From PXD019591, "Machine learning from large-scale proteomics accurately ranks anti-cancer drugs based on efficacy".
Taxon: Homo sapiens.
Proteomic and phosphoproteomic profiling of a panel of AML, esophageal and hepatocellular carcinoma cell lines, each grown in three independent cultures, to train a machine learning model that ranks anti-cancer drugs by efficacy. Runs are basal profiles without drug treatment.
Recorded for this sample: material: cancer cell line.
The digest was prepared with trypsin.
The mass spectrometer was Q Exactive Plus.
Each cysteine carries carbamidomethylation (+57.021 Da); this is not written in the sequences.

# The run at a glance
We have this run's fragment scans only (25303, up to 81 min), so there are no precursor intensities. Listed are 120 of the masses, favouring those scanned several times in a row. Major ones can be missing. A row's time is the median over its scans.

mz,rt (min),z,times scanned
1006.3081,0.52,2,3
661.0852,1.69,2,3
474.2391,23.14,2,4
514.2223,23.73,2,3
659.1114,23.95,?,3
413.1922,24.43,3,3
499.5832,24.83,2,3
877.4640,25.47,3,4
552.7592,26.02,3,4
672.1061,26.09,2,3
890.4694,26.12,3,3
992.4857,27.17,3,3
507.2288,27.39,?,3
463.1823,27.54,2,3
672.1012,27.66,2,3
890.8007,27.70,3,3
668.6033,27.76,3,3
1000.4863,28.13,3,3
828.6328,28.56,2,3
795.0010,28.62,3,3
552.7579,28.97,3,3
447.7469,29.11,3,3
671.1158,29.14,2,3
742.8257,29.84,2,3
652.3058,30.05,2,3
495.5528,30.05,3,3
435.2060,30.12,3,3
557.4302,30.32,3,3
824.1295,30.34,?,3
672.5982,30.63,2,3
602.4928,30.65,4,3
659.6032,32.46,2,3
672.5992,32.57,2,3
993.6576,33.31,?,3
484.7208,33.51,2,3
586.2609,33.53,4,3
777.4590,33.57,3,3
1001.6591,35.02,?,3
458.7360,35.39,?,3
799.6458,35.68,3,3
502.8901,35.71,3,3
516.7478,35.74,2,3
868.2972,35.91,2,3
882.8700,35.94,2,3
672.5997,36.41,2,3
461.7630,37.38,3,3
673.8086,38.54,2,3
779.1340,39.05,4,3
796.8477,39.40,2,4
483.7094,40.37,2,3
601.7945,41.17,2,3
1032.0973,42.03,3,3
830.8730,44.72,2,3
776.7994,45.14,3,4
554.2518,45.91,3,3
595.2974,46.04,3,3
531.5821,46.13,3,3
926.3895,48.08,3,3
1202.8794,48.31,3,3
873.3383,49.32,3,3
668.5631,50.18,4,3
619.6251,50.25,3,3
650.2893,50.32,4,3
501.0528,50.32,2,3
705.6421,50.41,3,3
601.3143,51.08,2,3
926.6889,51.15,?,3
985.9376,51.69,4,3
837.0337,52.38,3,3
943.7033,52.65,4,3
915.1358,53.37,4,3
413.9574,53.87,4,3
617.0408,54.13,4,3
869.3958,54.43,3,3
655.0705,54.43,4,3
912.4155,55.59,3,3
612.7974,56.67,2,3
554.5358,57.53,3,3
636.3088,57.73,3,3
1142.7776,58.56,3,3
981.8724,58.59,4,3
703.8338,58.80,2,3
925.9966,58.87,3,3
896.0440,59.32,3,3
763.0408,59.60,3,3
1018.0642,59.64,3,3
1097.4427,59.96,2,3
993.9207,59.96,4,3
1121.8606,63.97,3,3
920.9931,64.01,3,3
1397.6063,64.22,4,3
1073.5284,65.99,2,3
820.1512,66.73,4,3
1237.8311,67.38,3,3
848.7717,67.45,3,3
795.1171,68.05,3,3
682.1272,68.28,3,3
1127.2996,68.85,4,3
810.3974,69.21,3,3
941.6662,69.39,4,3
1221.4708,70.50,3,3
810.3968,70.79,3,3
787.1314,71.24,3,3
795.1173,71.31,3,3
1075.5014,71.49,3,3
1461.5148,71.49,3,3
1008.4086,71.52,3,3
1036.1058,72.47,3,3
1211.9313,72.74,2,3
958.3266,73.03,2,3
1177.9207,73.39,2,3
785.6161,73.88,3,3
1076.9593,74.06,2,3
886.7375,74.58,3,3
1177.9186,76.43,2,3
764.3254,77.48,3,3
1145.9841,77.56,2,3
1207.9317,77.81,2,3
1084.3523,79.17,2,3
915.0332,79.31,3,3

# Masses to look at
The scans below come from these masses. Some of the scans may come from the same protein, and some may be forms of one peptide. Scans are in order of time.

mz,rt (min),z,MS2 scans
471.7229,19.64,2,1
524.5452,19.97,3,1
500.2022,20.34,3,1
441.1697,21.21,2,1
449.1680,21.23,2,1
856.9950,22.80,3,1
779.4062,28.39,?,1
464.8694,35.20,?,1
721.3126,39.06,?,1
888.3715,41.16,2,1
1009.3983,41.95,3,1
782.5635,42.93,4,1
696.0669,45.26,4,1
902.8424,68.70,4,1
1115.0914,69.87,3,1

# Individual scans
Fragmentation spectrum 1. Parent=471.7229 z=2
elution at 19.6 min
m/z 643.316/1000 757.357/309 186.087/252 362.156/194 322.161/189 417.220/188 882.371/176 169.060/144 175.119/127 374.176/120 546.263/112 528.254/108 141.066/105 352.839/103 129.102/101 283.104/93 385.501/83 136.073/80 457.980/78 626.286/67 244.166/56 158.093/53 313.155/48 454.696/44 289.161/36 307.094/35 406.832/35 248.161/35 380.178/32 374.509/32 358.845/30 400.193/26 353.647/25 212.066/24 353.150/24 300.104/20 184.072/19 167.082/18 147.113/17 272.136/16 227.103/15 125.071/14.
Best match: ANNPEQNR [high, 99%]
Protein: Staphylococcal nuclease domain-containing protein 1 (SND1, Q7KZF4)
Peak identities: 175.119 = y1, 289.161 = y2, 417.220 = y3, 546.263 = y4, 643.316 = y5, 322.161 = y5 2+, 757.357 = y6, 186.087 = b2, 400.193 = y3-NH3, 528.254 = y4-H2O, 626.286 = y5-NH3, 313.155 = y5-H2O 2+, 169.060 = b2-NH3, 283.104 = b3-NH3, 158.093 = a2, 272.136 = a3, 227.103 = PE internal

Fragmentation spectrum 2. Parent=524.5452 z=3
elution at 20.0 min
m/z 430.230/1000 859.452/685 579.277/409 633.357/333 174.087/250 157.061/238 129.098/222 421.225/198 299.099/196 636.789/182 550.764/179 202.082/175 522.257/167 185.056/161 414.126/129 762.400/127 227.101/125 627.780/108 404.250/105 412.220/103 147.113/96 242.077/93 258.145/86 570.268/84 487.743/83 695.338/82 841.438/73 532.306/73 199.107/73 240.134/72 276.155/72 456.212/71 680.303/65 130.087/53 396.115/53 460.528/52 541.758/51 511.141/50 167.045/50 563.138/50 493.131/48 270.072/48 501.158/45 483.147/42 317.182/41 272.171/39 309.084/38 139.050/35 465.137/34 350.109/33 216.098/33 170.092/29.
Best match: NSDGGS(+79.97)DPETQKEK [high, 99%]
Protein: WW domain-binding protein 4 (WBP4, O75554)
Peak identities: 147.113 = y1, 276.155 = y2, 404.250 = y3, 532.306 = y4, 633.357 = y5, 317.182 = y5 2+, 762.400 = y6, 859.452 = y7, 430.230 = y7 2+, 487.743 = y8 2+, 202.082 = b2, 130.087 = y1-NH3, 258.145 = y2-H2O, 841.438 = y7-H2O, 421.225 = y7-H2O 2+, 522.257 = y9-H3PO4 2+, 550.764 = y10-H3PO4 2+, 579.277 = y11-H3PO4 2+, 636.789 = y12-H3PO4 2+, 680.303 = y13-H3PO4 2+, 185.056 = b2-NH3, 299.099 = b3-H2O, 414.126 = b5-NH3, 174.087 = a2, 199.107 = PE-CO internal, 227.101 = PE internal, 456.212 = PETQ internal

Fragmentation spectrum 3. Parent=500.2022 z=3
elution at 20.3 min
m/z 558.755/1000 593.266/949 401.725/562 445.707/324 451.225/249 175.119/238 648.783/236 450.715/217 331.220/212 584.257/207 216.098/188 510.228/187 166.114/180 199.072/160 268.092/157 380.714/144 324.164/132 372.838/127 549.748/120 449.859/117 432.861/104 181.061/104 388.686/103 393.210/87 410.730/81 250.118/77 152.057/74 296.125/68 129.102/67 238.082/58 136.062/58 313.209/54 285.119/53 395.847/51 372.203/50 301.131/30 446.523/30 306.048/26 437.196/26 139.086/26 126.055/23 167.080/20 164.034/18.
Best match: SQS(+79.97)PENESNDRR [high, 99%]
Protein: Histone-lysine N-methyltransferase 2A (KMT2A, Q03164)
Peak identities: 175.119 = y1, 331.220 = y2, 166.114 = y2 2+, 324.164 = y5 2+, 388.686 = y6 2+, 445.707 = y7 2+, 510.228 = y8 2+, 558.755 = y9 2+, 372.838 = y9 3+, 216.098 = b2, 313.209 = y2-H2O, 437.196 = y7-NH3 2+, 549.748 = y9-H2O 2+, 593.266 = y10-H3PO4 2+, 199.072 = b2-NH3, 285.119 = b3-H3PO4

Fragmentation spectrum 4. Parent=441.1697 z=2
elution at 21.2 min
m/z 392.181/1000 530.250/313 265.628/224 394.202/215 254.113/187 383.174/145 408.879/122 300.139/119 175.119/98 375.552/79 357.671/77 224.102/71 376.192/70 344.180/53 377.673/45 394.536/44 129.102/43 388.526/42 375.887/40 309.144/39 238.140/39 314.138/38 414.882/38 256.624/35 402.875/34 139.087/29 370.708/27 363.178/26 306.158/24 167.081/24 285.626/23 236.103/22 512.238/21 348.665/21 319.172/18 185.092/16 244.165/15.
Best match: S(+79.97)PSHSMR [medium, 65%]; or SPS(+79.97)HSMR [very low, 30%]
These differ only in where the modification sits.
Protein: Histone-lysine N-methyltransferase 2A (KMT2A, Q03164)
Peak identities, assuming the first: 175.119 = y1, 306.158 = y2, 530.250 = y4, 265.628 = y4 2+, 309.144 = y5 2+, 357.671 = y6 2+, 512.238 = y4-H2O, 256.624 = y4-H2O 2+, 300.139 = y5-H2O 2+, 348.665 = y6-H2O 2+, 167.081 = b2-H3PO4, 254.113 = b3-H3PO4, 392.181 = prec-H3PO4 2+, 185.092 = PS internal

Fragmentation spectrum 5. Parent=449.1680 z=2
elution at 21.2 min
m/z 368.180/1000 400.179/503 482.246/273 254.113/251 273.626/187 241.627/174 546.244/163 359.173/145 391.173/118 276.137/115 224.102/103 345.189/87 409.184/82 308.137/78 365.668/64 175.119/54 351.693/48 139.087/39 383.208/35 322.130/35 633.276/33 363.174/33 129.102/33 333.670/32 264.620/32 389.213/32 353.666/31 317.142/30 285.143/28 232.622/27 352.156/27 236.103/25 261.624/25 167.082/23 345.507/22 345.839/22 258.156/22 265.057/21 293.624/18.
Best match: S(+79.97)PSHSM(+15.99)R [high, 99%]
Protein: Histone-lysine N-methyltransferase 2A (KMT2A, Q03164)
Peak identities: 175.119 = y1, 409.184 = y3, 546.244 = y4, 273.626 = y4 2+, 633.276 = y5, 317.142 = y5 2+, 365.668 = y6 2+, 265.057 = b2, 258.156 = y2-CH4SO, 345.189 = y3-CH4SO, 482.246 = y4-CH4SO, 241.627 = y4-CH4SO 2+, 264.620 = y4-H2O 2+, 285.143 = y5-CH4SO 2+, 308.137 = y5-H2O 2+, 333.670 = y6-CH4SO 2+, 167.082 = b2-H3PO4, 254.113 = b3-H3PO4, 391.173 = b4-H3PO4, 400.179 = prec-H3PO4 2+

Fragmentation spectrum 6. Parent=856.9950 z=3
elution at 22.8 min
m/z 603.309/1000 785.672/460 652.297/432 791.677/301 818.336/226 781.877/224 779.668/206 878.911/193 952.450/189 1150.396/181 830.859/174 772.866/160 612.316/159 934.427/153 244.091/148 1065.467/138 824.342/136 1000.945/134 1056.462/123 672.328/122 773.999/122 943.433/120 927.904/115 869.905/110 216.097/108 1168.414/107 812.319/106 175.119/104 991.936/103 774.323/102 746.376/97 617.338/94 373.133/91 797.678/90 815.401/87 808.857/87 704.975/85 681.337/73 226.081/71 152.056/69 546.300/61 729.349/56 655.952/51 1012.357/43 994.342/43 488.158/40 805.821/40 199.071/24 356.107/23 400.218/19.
Best match: NEEDEGHSNSS(+79.97)PRHS(+79.97)EAATAQR [fairly high, 90%]
Protein: Heterogeneous nuclear ribonucleoprotein D0 (HNRNPD, Q14103)
Peak identities: 175.119 = y1, 546.300 = y5, 617.338 = y6, 746.376 = y7, 652.297 = y11 2+, 244.091 = b2, 373.133 = b3, 488.158 = b4, 1012.357 = b9, 729.349 = y7-NH3, 815.401 = y8-H3PO4, 952.450 = y9-H3PO4, 603.309 = y11-H3PO4 2+, 830.859 = y15-H3PO4 2+, 927.904 = y17-H3PO4 2+, 226.081 = b2-H2O, 356.107 = b3-NH3, 994.342 = b9-H2O, 1168.414 = b11-H3PO4, 216.097 = a2, 824.342 = prec-H3PO4 3+

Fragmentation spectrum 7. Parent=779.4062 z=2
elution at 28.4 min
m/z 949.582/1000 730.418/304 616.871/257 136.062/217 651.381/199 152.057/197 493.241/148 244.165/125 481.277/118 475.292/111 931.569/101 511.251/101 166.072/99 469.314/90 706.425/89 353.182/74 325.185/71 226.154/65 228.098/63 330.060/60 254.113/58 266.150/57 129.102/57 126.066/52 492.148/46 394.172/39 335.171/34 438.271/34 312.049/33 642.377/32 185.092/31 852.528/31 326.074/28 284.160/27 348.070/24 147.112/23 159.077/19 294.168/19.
Best match: SAS(+79.97)PSVPGPTKPKPK [high, 99%]
Protein: Histone-lysine N-methyltransferase 2A (KMT2A, Q03164)
Peak identities: 147.112 = y1, 244.165 = y2, 469.314 = y4, 852.528 = y8, 949.582 = y9, 475.292 = y9 2+, 616.871 = y12 2+, 159.077 = b2, 326.074 = b3, 129.102 = y1-H2O, 226.154 = y2-H2O, 931.569 = y9-H2O, 651.381 = y13-H3PO4 2+, 228.098 = b3-H3PO4, 492.148 = b5-H2O, 511.251 = b6-H3PO4, 730.418 = prec-H3PO4 2+, 185.092 = PS internal, 266.150 = PSV-H2O internal, 284.160 = PSV internal, 353.182 = PGPT internal, 481.277 = PGPTK internal

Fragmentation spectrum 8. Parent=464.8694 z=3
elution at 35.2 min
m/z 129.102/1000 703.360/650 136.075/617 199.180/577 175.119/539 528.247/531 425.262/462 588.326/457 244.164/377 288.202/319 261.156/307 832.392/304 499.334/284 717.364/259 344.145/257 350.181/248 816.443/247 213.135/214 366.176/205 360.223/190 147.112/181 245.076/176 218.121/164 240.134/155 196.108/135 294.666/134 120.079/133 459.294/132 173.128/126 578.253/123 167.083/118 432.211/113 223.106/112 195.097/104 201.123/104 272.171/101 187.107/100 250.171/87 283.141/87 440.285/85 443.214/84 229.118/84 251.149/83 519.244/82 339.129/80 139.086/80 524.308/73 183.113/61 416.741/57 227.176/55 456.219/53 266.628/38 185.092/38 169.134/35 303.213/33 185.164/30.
Best match: (-17.03)-QKGS(+79.97)PDEYHLR [high, 99%]
Protein: E3 ubiquitin-protein ligase RNF168 (RNF168, Q8IYW5)
Peak identities: 175.119 = y1, 288.202 = y2, 425.262 = y3, 213.135 = y3 2+, 588.326 = y4, 294.666 = y4 2+, 717.364 = y5, 832.392 = y6, 240.134 = b2, 350.181 = y5-H2O 2+, 456.219 = y7-H2O 2+, 528.247 = y9-H3PO4 2+, 223.106 = b2-NH3, 366.176 = b4-H3PO4, 578.253 = b6-H3PO4, 432.211 = prec-H3PO4 3+, 245.076 = DE internal, 251.149 = HL internal, 136.075 = imm. Y

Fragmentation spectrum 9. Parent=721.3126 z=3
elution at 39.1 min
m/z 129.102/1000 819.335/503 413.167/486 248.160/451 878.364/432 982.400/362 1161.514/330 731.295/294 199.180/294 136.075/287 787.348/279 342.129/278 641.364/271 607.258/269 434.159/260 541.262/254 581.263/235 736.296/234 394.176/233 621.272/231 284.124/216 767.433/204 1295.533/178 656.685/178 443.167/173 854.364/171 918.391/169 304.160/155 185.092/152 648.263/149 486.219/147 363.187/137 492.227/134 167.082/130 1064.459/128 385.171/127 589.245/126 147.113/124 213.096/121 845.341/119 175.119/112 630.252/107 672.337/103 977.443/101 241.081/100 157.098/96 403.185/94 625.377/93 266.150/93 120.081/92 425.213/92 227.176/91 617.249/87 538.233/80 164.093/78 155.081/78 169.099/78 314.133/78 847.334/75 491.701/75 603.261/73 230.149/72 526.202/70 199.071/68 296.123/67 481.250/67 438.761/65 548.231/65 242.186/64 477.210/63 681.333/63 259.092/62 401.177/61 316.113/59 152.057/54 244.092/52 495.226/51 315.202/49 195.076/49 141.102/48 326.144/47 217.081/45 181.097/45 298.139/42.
Best match: KLES(+79.97)QAGICLGDSQGM(+15.99)SER [fairly high, 90%]
Protein: Ubiquitin carboxyl-terminal hydrolase 34 (USP34, Q70CQ2)
Peak identities: 175.119 = y1, 304.160 = y2, 982.400 = y9, 491.701 = y9 2+, 548.231 = y10 2+, 242.186 = b2, 538.233 = b4, 918.391 = y9-CH4SO, 648.263 = b5-H2O

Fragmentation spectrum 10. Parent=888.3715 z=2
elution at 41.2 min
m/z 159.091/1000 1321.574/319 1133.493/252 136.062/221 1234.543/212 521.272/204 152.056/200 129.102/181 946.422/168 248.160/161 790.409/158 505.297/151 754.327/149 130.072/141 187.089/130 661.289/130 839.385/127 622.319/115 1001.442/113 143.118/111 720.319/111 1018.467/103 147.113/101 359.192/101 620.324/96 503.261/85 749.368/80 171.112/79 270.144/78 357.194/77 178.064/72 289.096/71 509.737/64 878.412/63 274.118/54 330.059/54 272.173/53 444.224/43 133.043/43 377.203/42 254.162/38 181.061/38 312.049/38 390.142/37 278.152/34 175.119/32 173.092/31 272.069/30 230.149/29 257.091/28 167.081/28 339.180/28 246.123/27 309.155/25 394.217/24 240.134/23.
Best match: GLWSTDS(+79.97)AEEDKETK [high, 99%]
Protein: M-phase phosphoprotein 8 (MPHOSPH8, Q99549)
Peak identities: 147.113 = y1, 248.160 = y2, 377.203 = y3, 505.297 = y4, 620.324 = y5, 749.368 = y6, 878.412 = y7, 171.112 = b2, 357.194 = b3, 444.224 = b4, 129.102 = y1-H2O, 230.149 = y2-H2O, 359.192 = y3-H2O, 1018.467 = y9-H3PO4, 509.737 = y9-H3PO4 2+, 1133.493 = y10-H3PO4, 1234.543 = y11-H3PO4, 1321.574 = y12-H3PO4, 661.289 = y12-H3PO4 2+, 754.327 = y13-H3PO4 2+, 339.180 = b3-H2O, 143.118 = a2, 839.385 = prec-H3PO4 2+, 246.123 = WS-CO internal, 274.118 = WS internal, 159.091 = imm. W

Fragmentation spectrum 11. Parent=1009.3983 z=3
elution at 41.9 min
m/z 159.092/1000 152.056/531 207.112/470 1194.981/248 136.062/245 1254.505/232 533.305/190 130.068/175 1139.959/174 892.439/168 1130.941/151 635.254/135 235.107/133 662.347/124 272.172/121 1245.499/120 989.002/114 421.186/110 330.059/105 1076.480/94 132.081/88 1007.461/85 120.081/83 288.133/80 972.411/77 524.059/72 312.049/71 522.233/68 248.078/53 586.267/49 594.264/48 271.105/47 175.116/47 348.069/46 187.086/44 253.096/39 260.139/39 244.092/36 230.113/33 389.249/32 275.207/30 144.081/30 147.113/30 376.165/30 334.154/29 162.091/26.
Best match: SFWTQDSDENEQEQQS(+79.97)DTEEGSNKK [medium, 75%]; or SFWTQDS(+79.97)DENEQEQQSDTEEGSNKK [very low, 20%]
These differ only in where the modification sits.
Protein: Protein phosphatase 1 regulatory subunit 12A (PPP1R12A, O14974)
Peak identities, assuming the first: 147.113 = y1, 275.207 = y2, 389.249 = y3, 533.305 = y5, 662.347 = y6, 892.439 = y8, 1007.461 = y9, 235.107 = b2, 421.186 = b3, 522.233 = b4, 1076.480 = y10-H3PO4, 1139.959 = y20-H3PO4 2+, 1254.505 = y22-H3PO4 2+, 207.112 = a2, 230.113 = TQ internal, 244.092 = QD internal, 260.139 = WT-CO internal, 288.133 = WT internal, 334.154 = FW internal, 120.081 = imm. F, 159.092 = imm. W

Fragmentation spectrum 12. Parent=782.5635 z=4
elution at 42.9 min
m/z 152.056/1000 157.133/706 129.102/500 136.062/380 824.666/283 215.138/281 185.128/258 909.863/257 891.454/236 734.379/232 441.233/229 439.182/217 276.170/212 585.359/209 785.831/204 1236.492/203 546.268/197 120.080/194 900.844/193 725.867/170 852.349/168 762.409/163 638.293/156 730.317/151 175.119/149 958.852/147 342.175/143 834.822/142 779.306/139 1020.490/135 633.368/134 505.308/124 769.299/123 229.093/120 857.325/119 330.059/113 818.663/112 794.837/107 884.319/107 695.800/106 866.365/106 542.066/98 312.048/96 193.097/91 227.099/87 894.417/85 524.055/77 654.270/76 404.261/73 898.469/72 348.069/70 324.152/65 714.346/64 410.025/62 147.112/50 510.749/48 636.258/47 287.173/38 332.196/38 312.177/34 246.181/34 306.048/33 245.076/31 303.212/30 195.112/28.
Best match: ALFKPPEDSQDDES(+79.97)DS(+79.97)DAEEEQTTKR [high, 98%]
Protein: THO complex subunit 5 (THOC5, Q13769)
Peak identities: 175.119 = y1, 303.212 = y2, 404.261 = y3, 505.308 = y4, 633.368 = y5, 762.409 = y6, 891.454 = y7, 1020.490 = y8, 510.749 = y8 2+, 546.268 = y9 2+, 185.128 = b2, 332.196 = b3, 898.469 = b8, 638.293 = y11-H3PO4 2+, 695.800 = y12-H3PO4 2+, 779.306 = y13-H3PO4 2+, 958.852 = y16-H3PO4 2+, 157.133 = a2, 324.152 = PPE internal, 439.182 = PPED internal, 654.270 = PPEDSQ internal, 120.080 = imm. F

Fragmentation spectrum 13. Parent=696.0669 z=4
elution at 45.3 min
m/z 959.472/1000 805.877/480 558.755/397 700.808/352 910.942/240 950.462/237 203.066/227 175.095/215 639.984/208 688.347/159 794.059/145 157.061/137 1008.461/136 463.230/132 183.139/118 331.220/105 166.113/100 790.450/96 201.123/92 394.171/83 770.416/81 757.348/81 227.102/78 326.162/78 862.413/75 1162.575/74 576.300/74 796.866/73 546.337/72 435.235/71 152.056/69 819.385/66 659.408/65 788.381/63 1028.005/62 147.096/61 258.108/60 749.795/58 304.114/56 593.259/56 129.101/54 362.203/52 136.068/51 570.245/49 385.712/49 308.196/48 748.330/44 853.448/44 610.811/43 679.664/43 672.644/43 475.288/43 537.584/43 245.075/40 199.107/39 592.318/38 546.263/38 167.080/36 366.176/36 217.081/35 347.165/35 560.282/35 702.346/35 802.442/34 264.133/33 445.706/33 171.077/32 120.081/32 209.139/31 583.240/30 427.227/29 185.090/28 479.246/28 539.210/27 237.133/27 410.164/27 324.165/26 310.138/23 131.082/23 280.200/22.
Against scan 3, this peptide measures about 1282.65 Da heavier. Recurring here: that scan's y2, y2 2+, y5 2+, y7 2+ and y9 2+.
Best match: SDTPEVHPPLPISQS(+79.97)PENESNDRR [fairly high, 95%]
Protein: Histone-lysine N-methyltransferase 2A (KMT2A, Q03164)
Peak identities: 331.220 = y2, 166.113 = y2 2+, 324.165 = y5 2+, 445.706 = y7 2+, 558.755 = y9 2+, 749.795 = y12 2+, 570.245 = y14 3+, 1008.461 = y17 2+, 672.644 = y17 3+, 203.066 = b2, 304.114 = b3, 593.259 = y10-H3PO4 2+, 700.808 = y12-H3PO4 2+, 757.348 = y13-H3PO4 2+, 805.877 = y14-H3PO4 2+, 862.413 = y15-H3PO4 2+, 910.942 = y16-H3PO4 2+, 959.472 = y17-H3PO4 2+, 1028.005 = y18-H3PO4 2+, 748.330 = b7-H2O, 199.107 = TP internal, 201.123 = IS internal, 209.139 = VH-CO internal, 217.081 = DT internal, 227.102 = PE internal, 237.133 = VH internal, 308.196 = PPL internal, 366.176 = EVH internal, 463.230 = PEVH internal, 560.282 = PEVHP internal

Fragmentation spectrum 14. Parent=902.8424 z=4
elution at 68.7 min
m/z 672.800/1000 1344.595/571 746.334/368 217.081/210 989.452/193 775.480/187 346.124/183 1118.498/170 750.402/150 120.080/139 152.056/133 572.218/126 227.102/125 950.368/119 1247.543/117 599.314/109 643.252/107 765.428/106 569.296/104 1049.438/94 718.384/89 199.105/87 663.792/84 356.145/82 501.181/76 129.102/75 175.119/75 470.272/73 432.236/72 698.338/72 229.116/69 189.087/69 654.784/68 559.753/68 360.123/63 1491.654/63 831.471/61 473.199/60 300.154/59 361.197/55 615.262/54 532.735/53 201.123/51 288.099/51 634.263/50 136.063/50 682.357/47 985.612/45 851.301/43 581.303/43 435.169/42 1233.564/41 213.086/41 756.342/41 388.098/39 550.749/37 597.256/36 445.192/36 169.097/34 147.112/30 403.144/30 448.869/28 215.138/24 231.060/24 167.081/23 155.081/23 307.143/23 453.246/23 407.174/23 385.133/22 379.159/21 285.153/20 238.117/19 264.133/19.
Best match: GKGNIETS(+79.97)S(+79.97)EDEDDT(+79.97)ADLFPEESGFEHAWR [very low, 30%]; or GKGNIET(+79.97)S(+79.97)S(+79.97)EDEDDTADLFPEESGFEHAWR [very low, 25%]; or GKGNIET(+79.97)SS(+79.97)EDEDDT(+79.97)ADLFPEESGFEHAWR [very low, 15%]; or GKGNIET(+79.97)S(+79.97)SEDEDDT(+79.97)ADLFPEESGFEHAWR [very low, 15%]
These differ only in where the modification sits.
Protein: ESF1 homolog (ESF1, Q9H501)
Peak identities, assuming the first: 175.119 = y1, 361.197 = y2, 432.236 = y3, 569.296 = y4, 285.153 = y4 2+, 698.338 = y5, 989.452 = y8, 1118.498 = y9, 559.753 = y9 2+, 1247.543 = y10, 1344.595 = y11, 672.800 = y11 2+, 448.869 = y11 3+, 1491.654 = y12, 746.334 = y12 2+, 470.272 = b5, 599.314 = b6, 550.749 = y9-H2O 2+, 615.262 = y10-H2O 2+, 663.792 = y11-H2O 2+, 169.097 = b2-NH3, 453.246 = b5-NH3, 581.303 = b6-H2O, 682.357 = b7-H2O, 189.087 = ES-CO internal, 199.105 = PE-CO internal, 201.123 = DL-CO internal, 217.081 = ES internal, 227.102 = PE internal, 229.116 = DL internal, 231.060 = DD internal, 300.154 = ADL internal, 346.124 = EES internal, 356.145 = PEE internal, 403.144 = EESG internal, 120.080 = imm. F

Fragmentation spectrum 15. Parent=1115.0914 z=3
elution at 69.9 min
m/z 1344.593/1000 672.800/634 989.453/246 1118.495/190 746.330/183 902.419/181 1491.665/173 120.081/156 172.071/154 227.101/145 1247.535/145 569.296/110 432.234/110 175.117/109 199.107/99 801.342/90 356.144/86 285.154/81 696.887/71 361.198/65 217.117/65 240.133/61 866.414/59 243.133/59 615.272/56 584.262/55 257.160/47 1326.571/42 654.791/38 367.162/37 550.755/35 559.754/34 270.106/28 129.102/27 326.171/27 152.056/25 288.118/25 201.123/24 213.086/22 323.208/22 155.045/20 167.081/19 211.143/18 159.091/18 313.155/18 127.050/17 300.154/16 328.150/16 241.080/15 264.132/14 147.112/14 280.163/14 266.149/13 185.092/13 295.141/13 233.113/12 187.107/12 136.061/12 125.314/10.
Best match: GNIETS(+79.97)S(+79.97)EDEDDTADLFPEESGFEHAWR [very low, 25%]; or GNIET(+79.97)SS(+79.97)EDEDDTADLFPEESGFEHAWR [very low, 20%]; or GNIETS(+79.97)SEDEDDT(+79.97)ADLFPEESGFEHAWR [very low, 15%]; or GNIET(+79.97)SSEDEDDT(+79.97)ADLFPEESGFEHAWR [very low, 10%]
These differ only in where the modification sits.
Protein: ESF1 homolog (ESF1, Q9H501), if the peptide is right
Peak identities, assuming the first: 175.117 = y1, 361.198 = y2, 432.234 = y3, 569.296 = y4, 902.419 = y7, 989.453 = y8, 1118.495 = y9, 559.754 = y9 2+, 1247.535 = y10, 1344.593 = y11, 672.800 = y11 2+, 1491.665 = y12, 746.330 = y12 2+, 172.071 = b2, 285.154 = b3, 550.755 = y9-H2O 2+, 615.272 = y10-H2O 2+, 1326.571 = y11-H2O, 155.045 = b2-NH3, 584.262 = b6-H3PO4, 257.160 = a3, 199.107 = PE-CO internal, 227.101 = PE internal, 243.133 = IE internal, 270.106 = DTA-H2O internal, 288.118 = DTA internal, 300.154 = ADL internal, 356.144 = PEE internal, 120.081 = imm. F, 159.091 = imm. W

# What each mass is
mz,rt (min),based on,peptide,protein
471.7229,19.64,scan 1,ANNPEQNR,SND1
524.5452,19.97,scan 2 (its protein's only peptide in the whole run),NSDGGS(+79.97)DPETQKEK,WBP4 (rests on one peptide)
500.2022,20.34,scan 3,SQS(+79.97)PENESNDRR,KMT2A
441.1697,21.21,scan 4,S(+79.97)PSHSMR (site uncertain),KMT2A
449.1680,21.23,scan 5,S(+79.97)PSHSM(+15.99)R,KMT2A
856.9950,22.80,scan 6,NEEDEGHSNSS(+79.97)PRHS(+79.97)EAATAQR,HNRNPD
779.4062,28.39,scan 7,SAS(+79.97)PSVPGPTKPKPK,KMT2A
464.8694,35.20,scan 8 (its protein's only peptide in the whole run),(-17.03)-QKGS(+79.97)PDEYHLR,RNF168 (rests on one peptide)
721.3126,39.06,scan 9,KLES(+79.97)QAGICLGDSQGM(+15.99)SER,USP34
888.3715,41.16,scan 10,GLWSTDS(+79.97)AEEDKETK,MPHOSPH8
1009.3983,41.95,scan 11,SFWTQDSDENEQEQQS(+79.97)DTEEGSNKK (site uncertain),PPP1R12A
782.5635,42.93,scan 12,ALFKPPEDSQDDES(+79.97)DS(+79.97)DAEEEQTTKR,THOC5
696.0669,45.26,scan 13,SDTPEVHPPLPISQS(+79.97)PENESNDRR,KMT2A
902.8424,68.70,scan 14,GKGNIETS(+79.97)S(+79.97)EDEDDT(+79.97)ADLFPEESGFEHAWR (site uncertain),ESF1
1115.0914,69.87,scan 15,GNIETS(+79.97)S(+79.97)EDEDDTADLFPEESGFEHAWR (only a guess),"ESF1, if the peptide is right"

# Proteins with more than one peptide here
- Scans 3, 4, 5, 7 and 13: 4 peptides of Histone-lysine N-methyltransferase 2A (KMT2A, Q03164). These scans cover residues 504-527, 750-756 and 3525-3539 of its 3969 residues.